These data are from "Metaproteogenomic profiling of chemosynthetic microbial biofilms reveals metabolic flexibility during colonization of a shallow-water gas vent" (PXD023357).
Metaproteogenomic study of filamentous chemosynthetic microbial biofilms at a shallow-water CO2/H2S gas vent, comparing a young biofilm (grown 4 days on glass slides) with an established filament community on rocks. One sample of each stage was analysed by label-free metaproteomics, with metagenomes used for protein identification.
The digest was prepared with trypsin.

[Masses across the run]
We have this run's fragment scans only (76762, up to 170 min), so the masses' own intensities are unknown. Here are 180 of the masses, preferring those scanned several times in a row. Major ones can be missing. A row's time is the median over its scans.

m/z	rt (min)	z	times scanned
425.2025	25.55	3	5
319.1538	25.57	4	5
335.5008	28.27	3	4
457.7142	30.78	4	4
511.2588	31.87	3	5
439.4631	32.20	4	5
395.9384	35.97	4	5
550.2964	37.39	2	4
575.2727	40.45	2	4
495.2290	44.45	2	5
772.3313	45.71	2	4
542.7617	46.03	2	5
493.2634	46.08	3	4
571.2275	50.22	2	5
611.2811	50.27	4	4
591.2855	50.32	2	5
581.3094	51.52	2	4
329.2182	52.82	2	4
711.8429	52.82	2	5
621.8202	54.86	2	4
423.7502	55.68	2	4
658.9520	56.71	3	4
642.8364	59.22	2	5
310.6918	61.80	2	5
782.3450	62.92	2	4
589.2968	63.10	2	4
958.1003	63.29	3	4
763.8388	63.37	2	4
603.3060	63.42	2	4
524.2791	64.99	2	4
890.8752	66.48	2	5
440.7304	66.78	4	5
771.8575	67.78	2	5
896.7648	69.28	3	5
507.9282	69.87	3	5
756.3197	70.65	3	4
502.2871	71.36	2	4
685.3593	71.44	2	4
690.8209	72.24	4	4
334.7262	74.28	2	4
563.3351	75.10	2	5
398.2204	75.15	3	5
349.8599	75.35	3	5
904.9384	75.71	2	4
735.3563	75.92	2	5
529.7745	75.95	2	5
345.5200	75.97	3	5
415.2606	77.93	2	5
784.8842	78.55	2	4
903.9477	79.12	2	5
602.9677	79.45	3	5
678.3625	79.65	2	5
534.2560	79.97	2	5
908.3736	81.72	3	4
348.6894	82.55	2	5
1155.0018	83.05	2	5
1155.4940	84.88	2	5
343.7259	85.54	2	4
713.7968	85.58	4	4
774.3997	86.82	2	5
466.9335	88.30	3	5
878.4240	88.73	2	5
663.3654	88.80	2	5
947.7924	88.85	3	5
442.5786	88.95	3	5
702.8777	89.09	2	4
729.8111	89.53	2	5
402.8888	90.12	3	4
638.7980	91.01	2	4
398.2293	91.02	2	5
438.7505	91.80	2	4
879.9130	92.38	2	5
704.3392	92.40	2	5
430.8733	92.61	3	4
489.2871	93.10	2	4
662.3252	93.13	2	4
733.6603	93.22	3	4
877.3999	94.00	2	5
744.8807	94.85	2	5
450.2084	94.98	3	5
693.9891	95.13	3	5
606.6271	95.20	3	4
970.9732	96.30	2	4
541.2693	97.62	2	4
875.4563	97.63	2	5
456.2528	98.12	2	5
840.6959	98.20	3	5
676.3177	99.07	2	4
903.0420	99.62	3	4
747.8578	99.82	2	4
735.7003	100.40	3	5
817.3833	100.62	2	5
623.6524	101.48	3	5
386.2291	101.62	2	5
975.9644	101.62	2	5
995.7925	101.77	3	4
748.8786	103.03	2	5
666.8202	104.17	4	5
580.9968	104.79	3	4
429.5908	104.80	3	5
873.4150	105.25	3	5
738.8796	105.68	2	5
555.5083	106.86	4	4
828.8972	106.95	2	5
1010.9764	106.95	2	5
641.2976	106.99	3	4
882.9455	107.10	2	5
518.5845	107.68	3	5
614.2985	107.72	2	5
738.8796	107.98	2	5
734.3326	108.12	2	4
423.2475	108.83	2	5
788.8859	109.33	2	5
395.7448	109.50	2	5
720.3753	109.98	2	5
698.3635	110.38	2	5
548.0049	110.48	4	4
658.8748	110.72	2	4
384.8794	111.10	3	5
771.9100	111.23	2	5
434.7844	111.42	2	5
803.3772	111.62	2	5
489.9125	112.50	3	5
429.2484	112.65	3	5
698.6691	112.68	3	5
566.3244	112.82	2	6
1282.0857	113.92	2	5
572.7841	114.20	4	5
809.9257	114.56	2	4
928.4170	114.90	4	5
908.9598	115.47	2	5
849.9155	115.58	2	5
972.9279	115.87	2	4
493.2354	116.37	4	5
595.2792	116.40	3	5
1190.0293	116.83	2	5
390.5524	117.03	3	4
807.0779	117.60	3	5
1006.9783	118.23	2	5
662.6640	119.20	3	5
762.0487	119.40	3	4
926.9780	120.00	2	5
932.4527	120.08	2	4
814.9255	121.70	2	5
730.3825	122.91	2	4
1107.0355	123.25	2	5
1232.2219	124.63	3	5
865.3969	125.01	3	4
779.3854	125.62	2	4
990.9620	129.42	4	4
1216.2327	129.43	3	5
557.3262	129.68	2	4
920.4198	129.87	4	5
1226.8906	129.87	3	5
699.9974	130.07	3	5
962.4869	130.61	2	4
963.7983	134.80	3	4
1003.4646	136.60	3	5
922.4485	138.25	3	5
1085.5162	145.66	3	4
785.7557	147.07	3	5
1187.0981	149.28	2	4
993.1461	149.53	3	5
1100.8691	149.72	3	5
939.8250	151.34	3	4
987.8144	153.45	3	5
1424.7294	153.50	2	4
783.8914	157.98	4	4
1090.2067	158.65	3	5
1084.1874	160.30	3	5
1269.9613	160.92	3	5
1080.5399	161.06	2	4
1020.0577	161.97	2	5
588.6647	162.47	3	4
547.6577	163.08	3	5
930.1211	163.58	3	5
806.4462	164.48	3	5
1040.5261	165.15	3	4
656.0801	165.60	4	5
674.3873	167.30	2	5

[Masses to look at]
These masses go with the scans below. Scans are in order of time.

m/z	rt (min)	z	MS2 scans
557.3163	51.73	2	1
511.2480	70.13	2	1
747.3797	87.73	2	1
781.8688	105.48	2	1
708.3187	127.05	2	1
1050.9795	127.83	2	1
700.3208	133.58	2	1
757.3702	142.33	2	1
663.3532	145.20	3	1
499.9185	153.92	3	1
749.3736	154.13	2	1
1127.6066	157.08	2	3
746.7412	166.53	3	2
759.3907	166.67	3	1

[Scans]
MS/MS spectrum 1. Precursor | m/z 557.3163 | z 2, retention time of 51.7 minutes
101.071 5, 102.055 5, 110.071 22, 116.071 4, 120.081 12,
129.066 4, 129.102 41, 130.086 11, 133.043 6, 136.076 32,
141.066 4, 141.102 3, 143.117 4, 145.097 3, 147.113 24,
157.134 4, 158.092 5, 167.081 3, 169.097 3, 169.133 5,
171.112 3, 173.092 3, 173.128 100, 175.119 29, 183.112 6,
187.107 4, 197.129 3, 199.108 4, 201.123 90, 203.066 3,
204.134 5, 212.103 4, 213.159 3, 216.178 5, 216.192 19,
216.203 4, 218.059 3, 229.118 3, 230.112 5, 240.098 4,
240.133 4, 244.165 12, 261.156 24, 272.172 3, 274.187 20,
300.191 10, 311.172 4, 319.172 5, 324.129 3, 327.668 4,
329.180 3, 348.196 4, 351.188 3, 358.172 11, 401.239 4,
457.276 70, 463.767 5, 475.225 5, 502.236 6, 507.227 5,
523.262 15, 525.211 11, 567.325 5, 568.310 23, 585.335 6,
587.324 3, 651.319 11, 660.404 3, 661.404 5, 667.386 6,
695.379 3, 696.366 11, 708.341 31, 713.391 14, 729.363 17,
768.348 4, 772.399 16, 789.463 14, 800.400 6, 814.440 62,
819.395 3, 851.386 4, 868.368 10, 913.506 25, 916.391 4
First choice: SLVTQQPVGGK
Probability correct: 0.99
Peak assignments: 147.113: y1; 204.134: y2; 261.156: y3; 457.276: y5; 585.335: y6; 713.391: y7; 814.440: y8; 913.506: y9; 201.123: b2; 300.191: b3; 401.239: b4; 129.102: y1-H2O; 130.086: y1-NH3; 187.107: y2-NH3; 568.310: y6-NH3; 696.366: y7-NH3; 183.112: b2-H2O; 173.128: a2; 169.133: internal PV-CO; 197.129: internal PV; 212.103: internal TQ-H2O; 213.159: internal LV; 230.112: internal TQ; 311.172: internal PVGG; 329.180: internal VTQ; 358.172: internal TQQ; 101.071: immonium Q

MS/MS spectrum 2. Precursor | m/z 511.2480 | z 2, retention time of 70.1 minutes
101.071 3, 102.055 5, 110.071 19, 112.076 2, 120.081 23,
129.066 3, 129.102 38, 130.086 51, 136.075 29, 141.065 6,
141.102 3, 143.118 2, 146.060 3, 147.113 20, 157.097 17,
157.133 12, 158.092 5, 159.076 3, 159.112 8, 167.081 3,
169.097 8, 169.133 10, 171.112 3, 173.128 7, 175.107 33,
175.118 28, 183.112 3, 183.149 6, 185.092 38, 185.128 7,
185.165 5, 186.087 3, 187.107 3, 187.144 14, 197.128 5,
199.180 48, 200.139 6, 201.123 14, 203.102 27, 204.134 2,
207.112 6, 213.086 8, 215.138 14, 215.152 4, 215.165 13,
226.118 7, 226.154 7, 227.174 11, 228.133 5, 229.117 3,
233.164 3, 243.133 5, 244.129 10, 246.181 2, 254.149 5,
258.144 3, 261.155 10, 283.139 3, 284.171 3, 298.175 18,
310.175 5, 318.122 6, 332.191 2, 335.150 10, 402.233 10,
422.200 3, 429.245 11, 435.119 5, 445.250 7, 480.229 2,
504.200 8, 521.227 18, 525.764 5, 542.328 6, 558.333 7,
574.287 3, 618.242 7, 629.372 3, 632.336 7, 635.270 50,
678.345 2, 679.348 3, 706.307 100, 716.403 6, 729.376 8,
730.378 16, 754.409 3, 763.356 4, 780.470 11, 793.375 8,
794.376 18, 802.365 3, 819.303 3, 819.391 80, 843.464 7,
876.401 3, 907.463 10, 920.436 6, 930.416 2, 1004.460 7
First choice: TTLANWC[+57.0215]R
Probability correct: 0.99
Peak assignments: 175.118: y1; 335.150: y2; 521.227: y3; 635.270: y4; 706.307: y5; 819.391: y6; 920.436: y7; 203.102: b2; 158.092: y1-NH3; 318.122: y2-NH3; 504.200: y3-NH3; 618.242: y4-NH3; 802.365: y6-NH3; 185.092: b2-H2O; 298.175: b3-H2O; 175.107: a2

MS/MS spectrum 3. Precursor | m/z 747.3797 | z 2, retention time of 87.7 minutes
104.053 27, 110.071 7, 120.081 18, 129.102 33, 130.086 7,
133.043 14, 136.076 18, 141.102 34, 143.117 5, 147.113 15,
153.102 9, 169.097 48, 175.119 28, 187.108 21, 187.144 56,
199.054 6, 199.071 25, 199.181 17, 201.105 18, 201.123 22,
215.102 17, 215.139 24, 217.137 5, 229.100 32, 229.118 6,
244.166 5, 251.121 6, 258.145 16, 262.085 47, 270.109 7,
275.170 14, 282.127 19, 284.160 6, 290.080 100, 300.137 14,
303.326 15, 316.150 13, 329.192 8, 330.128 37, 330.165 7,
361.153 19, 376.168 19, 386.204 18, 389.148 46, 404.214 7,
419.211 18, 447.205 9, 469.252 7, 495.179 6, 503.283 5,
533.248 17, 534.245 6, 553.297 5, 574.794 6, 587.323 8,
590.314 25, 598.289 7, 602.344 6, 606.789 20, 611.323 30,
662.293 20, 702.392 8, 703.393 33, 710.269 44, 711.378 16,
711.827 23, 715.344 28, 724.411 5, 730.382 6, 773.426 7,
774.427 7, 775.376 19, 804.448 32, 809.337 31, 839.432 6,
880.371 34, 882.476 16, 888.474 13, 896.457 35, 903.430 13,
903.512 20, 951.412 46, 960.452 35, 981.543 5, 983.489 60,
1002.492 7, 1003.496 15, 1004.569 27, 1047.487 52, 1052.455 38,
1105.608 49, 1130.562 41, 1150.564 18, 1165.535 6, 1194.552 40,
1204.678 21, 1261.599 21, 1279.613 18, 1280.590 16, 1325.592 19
First choice: C[+57.0215]EVTTVTLSVEQK
Probability correct: 0.99
Peak assignments: 147.113: y1; 275.170: y2; 404.214: y3; 503.283: y4; 590.314: y5; 703.393: y6; 804.448: y7; 903.512: y8; 1004.569: y9; 1105.608: y10; 1204.678: y11; 290.080: b2; 389.148: b3; 129.102: y1-H2O; 130.086: y1-NH3; 258.145: y2-NH3; 386.204: y3-H2O; 133.043: a1; 262.085: a2; 361.153: a3; 316.150: internal SVE; 330.165: internal EVT

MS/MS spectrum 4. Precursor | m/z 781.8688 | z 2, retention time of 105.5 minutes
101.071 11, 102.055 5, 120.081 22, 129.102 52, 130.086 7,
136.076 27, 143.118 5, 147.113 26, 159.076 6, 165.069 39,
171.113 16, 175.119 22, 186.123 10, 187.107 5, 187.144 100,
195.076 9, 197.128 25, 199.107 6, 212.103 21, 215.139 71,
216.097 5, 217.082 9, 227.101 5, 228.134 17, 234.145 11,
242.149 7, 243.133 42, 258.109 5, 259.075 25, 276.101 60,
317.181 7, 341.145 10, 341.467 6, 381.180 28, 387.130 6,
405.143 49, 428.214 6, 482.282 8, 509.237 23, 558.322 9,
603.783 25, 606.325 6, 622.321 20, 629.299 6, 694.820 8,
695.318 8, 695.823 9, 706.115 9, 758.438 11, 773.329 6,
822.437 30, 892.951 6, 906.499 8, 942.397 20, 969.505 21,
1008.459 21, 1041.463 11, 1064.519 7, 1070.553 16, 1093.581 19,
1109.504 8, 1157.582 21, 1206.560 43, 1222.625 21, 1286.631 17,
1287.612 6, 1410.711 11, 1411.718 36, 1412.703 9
First choice: M[+15.9949]QESTYSLLQMSK via the M+1 peak
Probability correct: 0.99
Peak assignments: 147.113: y1; 234.145: y2; 606.325: y5; 969.505: y8; 1070.553: y9; 1157.582: y10; 1286.631: y11; 276.101: b2; 405.143: b3; 129.102: y1-H2O; 130.086: y1-NH3; 212.103: b2-CH4SO; 259.075: b2-NH3; 341.145: b3-CH4SO; 387.130: b3-H2O; 101.071: immonium Q; 102.055: immonium E; 136.076: immonium Y

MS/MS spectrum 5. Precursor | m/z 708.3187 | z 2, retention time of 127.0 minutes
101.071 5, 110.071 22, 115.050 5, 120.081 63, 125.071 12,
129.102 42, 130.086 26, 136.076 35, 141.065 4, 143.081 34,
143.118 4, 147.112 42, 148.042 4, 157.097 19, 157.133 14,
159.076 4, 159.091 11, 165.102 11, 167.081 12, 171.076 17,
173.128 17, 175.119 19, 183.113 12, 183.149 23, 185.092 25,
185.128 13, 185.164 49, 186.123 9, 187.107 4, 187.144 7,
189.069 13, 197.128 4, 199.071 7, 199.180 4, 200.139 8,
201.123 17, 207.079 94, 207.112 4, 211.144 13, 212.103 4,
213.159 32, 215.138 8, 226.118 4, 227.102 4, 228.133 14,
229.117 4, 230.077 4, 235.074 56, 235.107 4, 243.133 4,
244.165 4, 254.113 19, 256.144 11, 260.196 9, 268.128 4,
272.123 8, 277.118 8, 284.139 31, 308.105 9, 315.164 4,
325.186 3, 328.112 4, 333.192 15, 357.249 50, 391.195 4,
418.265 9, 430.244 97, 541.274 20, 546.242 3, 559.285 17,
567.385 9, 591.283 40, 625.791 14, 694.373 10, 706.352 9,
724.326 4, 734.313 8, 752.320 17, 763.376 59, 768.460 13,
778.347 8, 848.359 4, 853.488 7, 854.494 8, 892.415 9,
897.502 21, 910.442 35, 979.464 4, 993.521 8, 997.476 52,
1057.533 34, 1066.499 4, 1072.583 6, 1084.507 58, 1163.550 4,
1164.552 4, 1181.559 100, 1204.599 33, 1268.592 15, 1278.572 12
First choice: M[+15.9949]SPSSFGFEPWK
Probability correct: 0.99
Peak assignments: 147.112: y1; 333.192: y2; 430.244: y3; 559.285: y4; 706.352: y5; 763.376: y6; 910.442: y7; 997.476: y8; 1084.507: y9; 1181.559: y10; 591.283: y10^2; 1268.592: y11; 235.074: b2; 129.102: y1-H2O; 130.086: y1-NH3; 541.274: y4-H2O; 979.464: y8-H2O; 1066.499: y9-H2O; 1163.550: y10-H2O; 625.791: y11-H2O^2; 171.076: b2-CH4SO; 268.128: b3-CH4SO; 207.079: a2; 157.097: internal SP-CO; 167.081: internal SP-H2O; 185.092: internal SP; 207.112: internal SF-CO; 227.102: internal EP; 235.107: internal SF; 254.113: internal SPS-H2O; 256.144: internal PW-CO; 272.123: internal SPS; 277.118: internal FE; 284.139: internal PW; 120.081: immonium F; 159.091: immonium W; 1164.552: y10-H2O iso1
Looks chimeric with: VLFC[+57.0215]ESNPIPIK [z=2] - 213.159: b2; 260.196: y2; 357.249: y3; 567.385: y5; 768.460: y7; 897.502: y8; 1057.533: y9; 1204.599: y10

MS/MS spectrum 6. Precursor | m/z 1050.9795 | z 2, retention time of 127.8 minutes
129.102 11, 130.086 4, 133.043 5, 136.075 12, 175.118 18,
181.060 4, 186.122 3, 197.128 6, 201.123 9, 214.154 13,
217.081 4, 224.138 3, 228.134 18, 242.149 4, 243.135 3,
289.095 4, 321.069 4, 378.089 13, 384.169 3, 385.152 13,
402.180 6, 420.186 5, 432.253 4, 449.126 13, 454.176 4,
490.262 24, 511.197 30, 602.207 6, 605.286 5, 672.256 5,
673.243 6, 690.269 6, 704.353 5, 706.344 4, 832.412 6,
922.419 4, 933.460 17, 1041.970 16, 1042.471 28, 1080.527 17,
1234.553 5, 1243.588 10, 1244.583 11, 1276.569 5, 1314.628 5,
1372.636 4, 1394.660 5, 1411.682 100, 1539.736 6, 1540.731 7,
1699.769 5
First choice: QLC[+57.0215]C[+57.0215]GAPAYFTGAVDSVER
Probability correct: 0.99
Peak assignments: 175.118: y1; 490.262: y4; 605.286: y5; 704.353: y6; 832.412: y8; 933.460: y9; 1080.527: y10; 1243.588: y11; 1314.628: y12; 1411.682: y13; 706.344: y13^2; 1539.736: y15; 1699.769: y16; 242.149: b2; 402.180: b3; 690.269: b6; 1394.660: y13-NH3; 224.138: b2-H2O; 384.169: b3-H2O; 385.152: b3-NH3; 602.207: b5-NH3; 672.256: b6-H2O; 673.243: b6-NH3; 214.154: a2; 1041.970: precursor-H2O^2; 228.134: internal GAV; 289.095: internal C[+57.0215]GA; 321.069: internal C[+57.0215]C[+57.0215]; 378.089: internal C[+57.0215]C[+57.0215]G; 449.126: internal C[+57.0215]C[+57.0215]GA; 133.043: immonium C(cam); 136.075: immonium Y; 1042.471: precursor-H2O^2 iso1; 1244.583: y11 iso1; 1540.731: y15 iso1

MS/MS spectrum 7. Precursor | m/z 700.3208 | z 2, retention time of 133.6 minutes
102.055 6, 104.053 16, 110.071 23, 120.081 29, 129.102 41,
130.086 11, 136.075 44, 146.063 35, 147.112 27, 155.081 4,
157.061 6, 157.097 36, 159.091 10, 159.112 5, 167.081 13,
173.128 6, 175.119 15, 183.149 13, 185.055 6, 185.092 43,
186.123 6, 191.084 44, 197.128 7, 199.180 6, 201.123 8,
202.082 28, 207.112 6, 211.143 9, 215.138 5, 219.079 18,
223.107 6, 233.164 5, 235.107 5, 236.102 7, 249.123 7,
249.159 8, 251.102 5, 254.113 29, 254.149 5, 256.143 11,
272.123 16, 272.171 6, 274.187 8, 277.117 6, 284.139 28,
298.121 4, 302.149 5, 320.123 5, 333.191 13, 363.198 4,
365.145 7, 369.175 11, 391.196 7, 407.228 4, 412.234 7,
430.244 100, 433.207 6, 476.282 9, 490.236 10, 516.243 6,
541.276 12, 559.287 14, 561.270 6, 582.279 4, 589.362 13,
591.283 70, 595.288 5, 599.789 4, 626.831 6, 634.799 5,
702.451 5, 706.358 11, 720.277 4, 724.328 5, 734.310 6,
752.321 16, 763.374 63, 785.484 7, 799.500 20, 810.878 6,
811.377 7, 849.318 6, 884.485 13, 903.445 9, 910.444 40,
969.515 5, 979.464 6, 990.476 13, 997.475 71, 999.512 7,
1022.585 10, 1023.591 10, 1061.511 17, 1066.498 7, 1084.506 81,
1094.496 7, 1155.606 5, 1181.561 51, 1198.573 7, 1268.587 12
Relative to scan 5, the neutral mass is about 16.00 Da lighter. Shared peaks include that scan's y5, y6, y7, y8, y9, y10, y10^2 and y11. Shifted by that mass: that scan's b2 to 219.079.
First choice: MSPSSFGFEPWK
Probability correct: 0.99
Peak assignments: 147.112: y1; 333.191: y2; 430.244: y3; 559.287: y4; 706.358: y5; 763.374: y6; 910.444: y7; 997.475: y8; 1084.506: y9; 1181.561: y10; 591.283: y10^2; 1268.587: y11; 634.799: y11^2; 219.079: b2; 129.102: y1-H2O; 130.086: y1-NH3; 412.234: y3-H2O; 541.276: y4-H2O; 979.464: y8-H2O; 490.236: y8-H2O^2; 1066.498: y9-H2O; 582.279: y10-H2O^2; 298.121: b3-H2O; 191.084: a2; 157.097: internal SP-CO; 167.081: internal SP-H2O; 185.092: internal SP; 207.112: internal SF-CO; 235.107: internal SF; 249.123: internal FE-CO; 254.113: internal SPS-H2O; 256.143: internal PW-CO; 272.123: internal SPS; 277.117: internal FE; 284.139: internal PW; 102.055: immonium E; 104.053: immonium M; 120.081: immonium F; 159.091: immonium W

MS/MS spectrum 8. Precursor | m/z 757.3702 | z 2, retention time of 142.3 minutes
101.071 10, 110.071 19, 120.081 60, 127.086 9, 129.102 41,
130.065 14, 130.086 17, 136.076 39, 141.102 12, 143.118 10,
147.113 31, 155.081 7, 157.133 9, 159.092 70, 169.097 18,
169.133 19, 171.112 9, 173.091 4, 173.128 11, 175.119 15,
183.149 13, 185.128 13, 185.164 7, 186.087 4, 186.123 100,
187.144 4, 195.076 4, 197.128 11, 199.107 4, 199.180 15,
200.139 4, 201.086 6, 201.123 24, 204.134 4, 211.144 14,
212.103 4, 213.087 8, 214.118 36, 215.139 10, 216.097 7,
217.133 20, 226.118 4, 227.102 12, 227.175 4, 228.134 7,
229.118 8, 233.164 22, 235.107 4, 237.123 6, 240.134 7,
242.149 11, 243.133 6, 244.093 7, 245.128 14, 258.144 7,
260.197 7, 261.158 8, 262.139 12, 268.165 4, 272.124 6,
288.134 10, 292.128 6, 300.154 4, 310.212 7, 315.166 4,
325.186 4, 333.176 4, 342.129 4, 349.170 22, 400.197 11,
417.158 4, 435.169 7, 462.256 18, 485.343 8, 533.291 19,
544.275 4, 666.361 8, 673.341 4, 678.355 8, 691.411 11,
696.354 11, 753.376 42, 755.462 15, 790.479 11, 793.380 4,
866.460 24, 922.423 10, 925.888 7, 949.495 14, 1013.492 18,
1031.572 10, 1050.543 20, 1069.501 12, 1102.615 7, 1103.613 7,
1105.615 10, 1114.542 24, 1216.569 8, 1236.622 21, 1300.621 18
First choice: NVWTM[+15.9949]LGYALSDK
Probability correct: 0.99
Peak assignments: 147.113: y1; 262.139: y2; 349.170: y3; 462.256: y4; 533.291: y5; 696.354: y6; 753.376: y7; 866.460: y8; 1013.492: y9; 1114.542: y10; 1300.621: y11; 214.118: b2; 400.197: b3; 129.102: y1-H2O; 130.086: y1-NH3; 949.495: y9-CH4SO; 1050.543: y10-CH4SO; 1236.622: y11-CH4SO; 186.123: a2; 292.128: internal GYA; 417.158: internal WTM[+15.9949]-H2O; 435.169: internal WTM[+15.9949]; 136.076: immonium Y; 159.092: immonium W
Looks chimeric with: LGIQAFEPVLIEGK [z=2] - 171.112: b2; 204.134: y2; 333.176: y3; 755.462: y7; 1031.572: y9; 1102.615: y10

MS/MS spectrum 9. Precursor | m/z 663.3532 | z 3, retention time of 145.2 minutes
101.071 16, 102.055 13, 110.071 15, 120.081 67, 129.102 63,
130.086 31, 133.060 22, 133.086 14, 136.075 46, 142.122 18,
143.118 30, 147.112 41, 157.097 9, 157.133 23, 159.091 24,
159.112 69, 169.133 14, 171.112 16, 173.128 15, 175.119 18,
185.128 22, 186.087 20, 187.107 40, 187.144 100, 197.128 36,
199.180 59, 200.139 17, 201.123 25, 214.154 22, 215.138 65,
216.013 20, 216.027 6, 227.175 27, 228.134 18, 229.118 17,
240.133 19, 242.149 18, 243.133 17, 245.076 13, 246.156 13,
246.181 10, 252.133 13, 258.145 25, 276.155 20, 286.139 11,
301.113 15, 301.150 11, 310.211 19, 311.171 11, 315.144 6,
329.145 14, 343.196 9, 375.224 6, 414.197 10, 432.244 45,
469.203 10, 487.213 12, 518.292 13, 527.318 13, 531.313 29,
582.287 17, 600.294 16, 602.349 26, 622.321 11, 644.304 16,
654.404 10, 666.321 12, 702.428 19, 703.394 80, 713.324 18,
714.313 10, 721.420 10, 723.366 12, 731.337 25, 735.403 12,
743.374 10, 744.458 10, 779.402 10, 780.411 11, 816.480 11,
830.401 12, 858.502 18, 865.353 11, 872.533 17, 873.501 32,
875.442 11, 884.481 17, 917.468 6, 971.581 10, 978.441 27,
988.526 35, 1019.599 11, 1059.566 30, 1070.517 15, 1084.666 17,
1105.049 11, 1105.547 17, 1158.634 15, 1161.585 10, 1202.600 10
First choice: SVNADIMVVADGITAVGVEK
Probability correct: 0.99
Peak assignments: 147.112: y1; 276.155: y2; 375.224: y3; 432.244: y4; 531.313: y5; 602.349: y6; 703.394: y7; 816.480: y8; 873.501: y9; 988.526: y10; 1059.566: y11; 1158.634: y12; 187.107: b2; 301.150: b3; 487.213: b5; 600.294: b6; 731.337: b7; 830.401: b8; 129.102: y1-H2O; 130.086: y1-NH3; 258.145: y2-H2O; 343.196: y7-H2O^2; 469.203: b5-H2O; 582.287: b6-H2O; 713.324: b7-H2O; 714.313: b7-NH3; 159.112: a2; 228.134: internal AVG; 286.139: internal VAD; 301.113: internal NAD; 414.197: internal NADI; 102.055: immonium E

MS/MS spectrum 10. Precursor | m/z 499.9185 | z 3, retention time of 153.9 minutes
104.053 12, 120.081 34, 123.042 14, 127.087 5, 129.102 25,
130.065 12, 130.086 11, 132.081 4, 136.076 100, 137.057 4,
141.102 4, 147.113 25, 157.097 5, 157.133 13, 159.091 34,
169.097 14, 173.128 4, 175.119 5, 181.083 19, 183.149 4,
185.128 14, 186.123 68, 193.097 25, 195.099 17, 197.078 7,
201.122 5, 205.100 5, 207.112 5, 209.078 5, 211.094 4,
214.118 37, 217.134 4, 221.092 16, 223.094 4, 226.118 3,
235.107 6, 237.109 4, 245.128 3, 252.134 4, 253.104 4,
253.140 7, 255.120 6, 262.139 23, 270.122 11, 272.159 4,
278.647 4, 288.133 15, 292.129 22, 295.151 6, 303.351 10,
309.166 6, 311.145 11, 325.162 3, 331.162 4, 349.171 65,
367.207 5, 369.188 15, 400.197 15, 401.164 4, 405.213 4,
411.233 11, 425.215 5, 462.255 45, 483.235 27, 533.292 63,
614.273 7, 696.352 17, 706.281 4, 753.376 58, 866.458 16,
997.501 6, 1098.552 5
Compared with scan 8, the neutral mass is about 15.99 Da lighter. Shared peaks include that scan's y1, y2, y3, y4, y5, y6, y7 and y8. Shifted by that mass: that scan's y9 to 997.501, y10 to 1098.552.
First choice: NVWTMLGYALSDK
Probability correct: 0.99
Peak assignments: 147.113: y1; 262.139: y2; 349.171: y3; 462.255: y4; 533.292: y5; 696.352: y6; 753.376: y7; 866.458: y8; 997.501: y9; 1098.552: y10; 214.118: b2; 400.197: b3; 129.102: y1-H2O; 130.086: y1-NH3; 331.162: y3-H2O; 483.235: b4-H2O; 614.273: b5-H2O; 186.123: a2; 157.133: internal AL-CO; 173.128: internal LS-CO; 185.128: internal AL; 193.097: internal GY-CO; 201.122: internal LS; 207.112: internal YA-CO; 221.092: internal GY; 235.107: internal YA; 270.122: internal WT-H2O; 272.159: internal ALS; 288.133: internal WT; 292.129: internal GYA; 405.213: internal LGYA; 104.053: immonium M; 136.076: immonium Y; 159.091: immonium W

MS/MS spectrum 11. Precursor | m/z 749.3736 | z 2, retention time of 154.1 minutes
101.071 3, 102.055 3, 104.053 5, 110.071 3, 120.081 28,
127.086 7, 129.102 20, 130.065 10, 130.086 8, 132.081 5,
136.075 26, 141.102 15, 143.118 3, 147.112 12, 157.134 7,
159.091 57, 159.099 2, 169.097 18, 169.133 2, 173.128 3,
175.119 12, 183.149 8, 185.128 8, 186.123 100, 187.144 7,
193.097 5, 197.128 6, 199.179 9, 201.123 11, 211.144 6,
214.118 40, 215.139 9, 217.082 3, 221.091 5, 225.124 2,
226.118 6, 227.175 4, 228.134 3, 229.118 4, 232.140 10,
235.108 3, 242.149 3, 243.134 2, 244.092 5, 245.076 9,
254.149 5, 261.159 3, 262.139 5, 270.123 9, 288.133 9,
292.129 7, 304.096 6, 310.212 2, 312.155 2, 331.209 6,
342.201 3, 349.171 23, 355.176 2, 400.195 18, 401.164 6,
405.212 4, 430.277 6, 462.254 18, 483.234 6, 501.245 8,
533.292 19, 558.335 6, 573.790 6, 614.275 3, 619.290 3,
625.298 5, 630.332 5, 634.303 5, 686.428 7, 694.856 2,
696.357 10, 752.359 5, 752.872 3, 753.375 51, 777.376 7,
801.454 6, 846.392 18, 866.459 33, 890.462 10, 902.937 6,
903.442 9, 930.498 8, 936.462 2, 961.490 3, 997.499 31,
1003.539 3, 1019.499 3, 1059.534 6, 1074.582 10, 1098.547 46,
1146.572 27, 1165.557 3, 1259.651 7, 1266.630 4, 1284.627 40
Same neutral mass as scan 10, in a different charge state and at about the same time. The peaks in common include scan 10's y3, y4, y5, y6, y7, y8, y9 and y10.
First choice: NVWTMLGYALSDK
Probability correct: 0.99
Peak assignments: 147.112: y1; 262.139: y2; 349.171: y3; 462.254: y4; 533.292: y5; 696.357: y6; 753.375: y7; 866.459: y8; 997.499: y9; 1098.547: y10; 1284.627: y11; 214.118: b2; 400.195: b3; 501.245: b4; 129.102: y1-H2O; 130.086: y1-NH3; 634.303: y11-NH3^2; 483.234: b4-H2O; 614.275: b5-H2O; 186.123: a2; 157.134: internal AL-CO; 173.128: internal LS-CO; 185.128: internal AL; 193.097: internal GY-CO; 201.123: internal LS; 221.091: internal GY; 235.108: internal YA; 270.123: internal WT-H2O; 288.133: internal WT; 292.129: internal GYA; 405.212: internal LGYA; 104.053: immonium M; 136.075: immonium Y; 159.091: immonium W
Looks chimeric with: YKELQDIIAILGMDELSEEDKQVVGR [z=4] - 175.119: y1; 232.140: y2; 331.209: y3; 430.277: y4; 558.335: y5; 686.428: y6; 777.376: b6; 801.454: y7; 890.462: b7; 930.498: y8; 1003.539: b8; 1059.534: y9; 1074.582: b9; 1146.572: y10; 1259.651: y11

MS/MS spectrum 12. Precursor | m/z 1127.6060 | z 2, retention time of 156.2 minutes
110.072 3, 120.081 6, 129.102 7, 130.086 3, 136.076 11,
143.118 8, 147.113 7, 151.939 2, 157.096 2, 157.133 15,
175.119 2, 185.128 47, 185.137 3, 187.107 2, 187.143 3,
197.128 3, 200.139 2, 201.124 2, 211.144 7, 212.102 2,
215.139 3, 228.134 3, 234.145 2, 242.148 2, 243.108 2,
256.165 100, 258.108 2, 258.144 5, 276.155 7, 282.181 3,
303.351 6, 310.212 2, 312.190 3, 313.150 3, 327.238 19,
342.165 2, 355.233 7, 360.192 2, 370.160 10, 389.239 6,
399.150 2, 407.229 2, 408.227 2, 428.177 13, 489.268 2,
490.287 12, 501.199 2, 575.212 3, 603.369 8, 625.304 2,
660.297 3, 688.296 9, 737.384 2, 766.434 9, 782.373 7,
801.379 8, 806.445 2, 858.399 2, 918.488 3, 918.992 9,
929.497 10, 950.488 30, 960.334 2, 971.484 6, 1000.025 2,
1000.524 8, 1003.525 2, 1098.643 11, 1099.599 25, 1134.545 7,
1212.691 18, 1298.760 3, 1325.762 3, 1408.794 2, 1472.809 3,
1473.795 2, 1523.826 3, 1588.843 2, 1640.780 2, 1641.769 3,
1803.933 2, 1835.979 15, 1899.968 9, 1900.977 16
First choice: AIAVPSQDM[+15.9949]ILGLYYLTLEK
Probability correct: 0.99
Peak assignments: 147.113: y1; 276.155: y2; 389.239: y3; 490.287: y4; 603.369: y5; 766.434: y6; 929.497: y7; 1099.599: y9; 1212.691: y10; 1325.762: y11; 1472.809: y12; 1899.968: y16; 950.488: y16^2; 1000.025: y17^2; 185.128: b2; 256.165: b3; 355.233: b4; 129.102: y1-H2O; 130.086: y1-NH3; 258.144: y2-H2O; 1523.826: y13-CH4SO; 1835.979: y16-CH4SO; 918.488: y16-CH4SO^2; 157.133: a2; 327.238: a4; 187.143: internal LT-CO; 197.128: internal VP; 215.139: internal LT; 313.150: internal PSQ; 428.177: internal PSQD; 575.212: internal PSQDM[+15.9949]; 688.296: internal PSQDM[+15.9949]I; 136.076: immonium Y; 1900.977: y16 iso1

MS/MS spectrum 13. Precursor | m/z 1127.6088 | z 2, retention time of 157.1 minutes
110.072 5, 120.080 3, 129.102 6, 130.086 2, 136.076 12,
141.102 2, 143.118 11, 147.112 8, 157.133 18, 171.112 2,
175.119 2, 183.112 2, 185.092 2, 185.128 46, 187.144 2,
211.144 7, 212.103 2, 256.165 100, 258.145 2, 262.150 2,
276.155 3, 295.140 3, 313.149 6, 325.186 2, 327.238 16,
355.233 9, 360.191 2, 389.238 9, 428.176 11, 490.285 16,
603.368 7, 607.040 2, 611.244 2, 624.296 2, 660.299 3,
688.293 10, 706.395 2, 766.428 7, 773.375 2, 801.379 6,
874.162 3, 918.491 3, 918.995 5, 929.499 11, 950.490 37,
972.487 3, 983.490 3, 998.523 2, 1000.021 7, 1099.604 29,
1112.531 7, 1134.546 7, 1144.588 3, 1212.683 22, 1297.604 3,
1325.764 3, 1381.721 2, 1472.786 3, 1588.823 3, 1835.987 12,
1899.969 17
Same precursor as scan 12. Shared peaks include that scan's y7, y9, y10, y11, y12, y16, y16^2 and y17^2.
First choice: AIAVPSQDM[+15.9949]ILGLYYLTLEK
Probability correct: 0.99
Peak assignments: 147.112: y1; 276.155: y2; 389.238: y3; 490.285: y4; 603.368: y5; 766.428: y6; 929.499: y7; 1099.604: y9; 1212.683: y10; 1325.764: y11; 1472.786: y12; 1899.969: y16; 950.490: y16^2; 1000.021: y17^2; 185.128: b2; 256.165: b3; 355.233: b4; 129.102: y1-H2O; 130.086: y1-NH3; 258.145: y2-H2O; 918.491: y16-CH4SO^2; 157.133: a2; 327.238: a4; 143.118: internal AV-CO; 171.112: internal AV; 185.092: internal PS; 295.140: internal PSQ-H2O; 313.149: internal PSQ; 428.176: internal PSQD; 688.293: internal PSQDM[+15.9949]I; 136.076: immonium Y; 918.995: y16-CH4SO^2 iso1

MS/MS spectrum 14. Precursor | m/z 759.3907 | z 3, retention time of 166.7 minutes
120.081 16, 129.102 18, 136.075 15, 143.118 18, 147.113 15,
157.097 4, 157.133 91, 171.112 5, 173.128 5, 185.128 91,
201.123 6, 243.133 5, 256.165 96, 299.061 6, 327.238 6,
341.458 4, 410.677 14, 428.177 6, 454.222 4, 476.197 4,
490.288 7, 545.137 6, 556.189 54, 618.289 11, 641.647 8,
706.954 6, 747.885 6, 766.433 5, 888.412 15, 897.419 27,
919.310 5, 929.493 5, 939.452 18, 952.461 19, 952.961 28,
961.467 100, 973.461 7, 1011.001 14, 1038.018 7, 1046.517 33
First choice: AIAVPSQDMILGLYYLTLEK with a calcium ion in place of two protons (+37.947 Da) (unlocalised)
Probability correct: 0.40
Peak assignments: 147.113: y1; 490.288: y4; 766.433: y6; 929.493: y7; 961.467: y16^2; 1011.001: y17^2; 1046.517: y18^2; 185.128: b2; 256.165: b3; 129.102: y1-H2O; 952.461: y16-H2O^2; 952.961: y16-NH3^2; 157.133: a2; 143.118: internal AV-CO; 171.112: internal AV; 243.133: internal LE; 136.075: immonium Y

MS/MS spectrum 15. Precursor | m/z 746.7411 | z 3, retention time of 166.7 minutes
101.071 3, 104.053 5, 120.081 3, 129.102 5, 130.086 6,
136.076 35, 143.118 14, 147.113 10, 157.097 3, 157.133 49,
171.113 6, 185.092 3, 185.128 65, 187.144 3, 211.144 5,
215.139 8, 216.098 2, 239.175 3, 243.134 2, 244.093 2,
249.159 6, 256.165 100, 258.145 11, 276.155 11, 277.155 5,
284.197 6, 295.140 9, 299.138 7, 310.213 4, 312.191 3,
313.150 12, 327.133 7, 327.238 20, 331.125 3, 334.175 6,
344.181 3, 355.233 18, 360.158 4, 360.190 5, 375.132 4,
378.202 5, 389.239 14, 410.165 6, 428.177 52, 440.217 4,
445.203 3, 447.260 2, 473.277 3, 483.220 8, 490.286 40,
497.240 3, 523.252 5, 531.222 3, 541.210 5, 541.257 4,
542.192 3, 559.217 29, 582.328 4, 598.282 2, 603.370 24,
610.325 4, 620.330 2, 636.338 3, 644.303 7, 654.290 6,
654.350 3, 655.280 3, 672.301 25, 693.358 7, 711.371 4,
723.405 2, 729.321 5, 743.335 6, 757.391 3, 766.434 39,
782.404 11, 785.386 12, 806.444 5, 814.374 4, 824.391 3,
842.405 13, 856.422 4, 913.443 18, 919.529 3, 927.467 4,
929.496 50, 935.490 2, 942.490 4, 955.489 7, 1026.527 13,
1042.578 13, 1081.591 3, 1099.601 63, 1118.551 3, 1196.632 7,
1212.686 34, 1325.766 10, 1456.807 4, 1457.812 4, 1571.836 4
Against scan 12, the neutral mass is about 16.00 Da lighter. Shared peaks include that scan's y3, y4, y5, y6, y7, y9, y10 and y11. Shifted by that mass, divided by the ion's charge: scan 12's y12 to 1456.807, y16^2 to 942.490.
First choice: AIAVPSQDMILGLYYLTLEK
Probability correct: 0.99
Peak assignments: 147.113: y1; 276.155: y2; 389.239: y3; 490.286: y4; 603.370: y5; 766.434: y6; 929.496: y7; 1042.578: y8; 1099.601: y9; 1212.686: y10; 1325.766: y11; 1456.807: y12; 1571.836: y13; 942.490: y16^2; 185.128: b2; 256.165: b3; 355.233: b4; 782.404: b8; 913.443: b9; 1026.527: b10; 1196.632: b12; 129.102: y1-H2O; 130.086: y1-NH3; 258.145: y2-H2O; 1081.591: y9-H2O; 157.133: a2; 327.238: a4; 143.118: internal AV-CO; 157.097: internal PS-CO; 171.113: internal AV; 185.092: internal PS; 187.144: internal LT-CO; 215.139: internal LT; 216.098: internal SQ; 243.134: internal LE; 244.093: internal QD; 249.159: internal LY-CO; 277.155: internal LY; 284.197: internal IAV; 295.140: internal PSQ-H2O; 299.138: internal YY-CO; 313.150: internal PSQ; 327.133: internal YY; 331.125: internal SQD; 334.175: internal GLY; 344.181: internal TLE; 360.158: internal DMI; 360.190: internal YLT-H2O; 375.132: internal QDM; 378.202: internal YLT; 428.177: internal PSQD; 440.217: internal LYY; 447.260: internal LGLY; 497.240: internal GLYY; 559.217: internal PSQDM; 672.301: internal PSQDMI; 101.071: immonium Q; 104.053: immonium M; 136.076: immonium Y; 1457.812: y12 iso1

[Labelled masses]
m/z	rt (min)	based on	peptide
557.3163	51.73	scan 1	SLVTQQPVGGK
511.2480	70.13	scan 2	TTLANWC[+57.0215]R
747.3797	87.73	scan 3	C[+57.0215]EVTTVTLSVEQK
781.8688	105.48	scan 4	M[+15.9949]QESTYSLLQMSK via the M+1 peak
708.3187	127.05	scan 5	M[+15.9949]SPSSFGFEPWK
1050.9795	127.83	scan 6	QLC[+57.0215]C[+57.0215]GAPAYFTGAVDSVER
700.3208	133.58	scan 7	MSPSSFGFEPWK
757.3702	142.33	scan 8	NVWTM[+15.9949]LGYALSDK
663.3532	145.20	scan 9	SVNADIMVVADGITAVGVEK
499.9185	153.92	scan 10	NVWTMLGYALSDK
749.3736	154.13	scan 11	NVWTMLGYALSDK
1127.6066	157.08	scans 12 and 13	AIAVPSQDM[+15.9949]ILGLYYLTLEK
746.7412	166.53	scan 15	AIAVPSQDMILGLYYLTLEK
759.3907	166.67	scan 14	AIAVPSQDMILGLYYLTLEK, carrying a calcium ion in place of two protons (+37.947 Da) at an undetermined site (only a guess)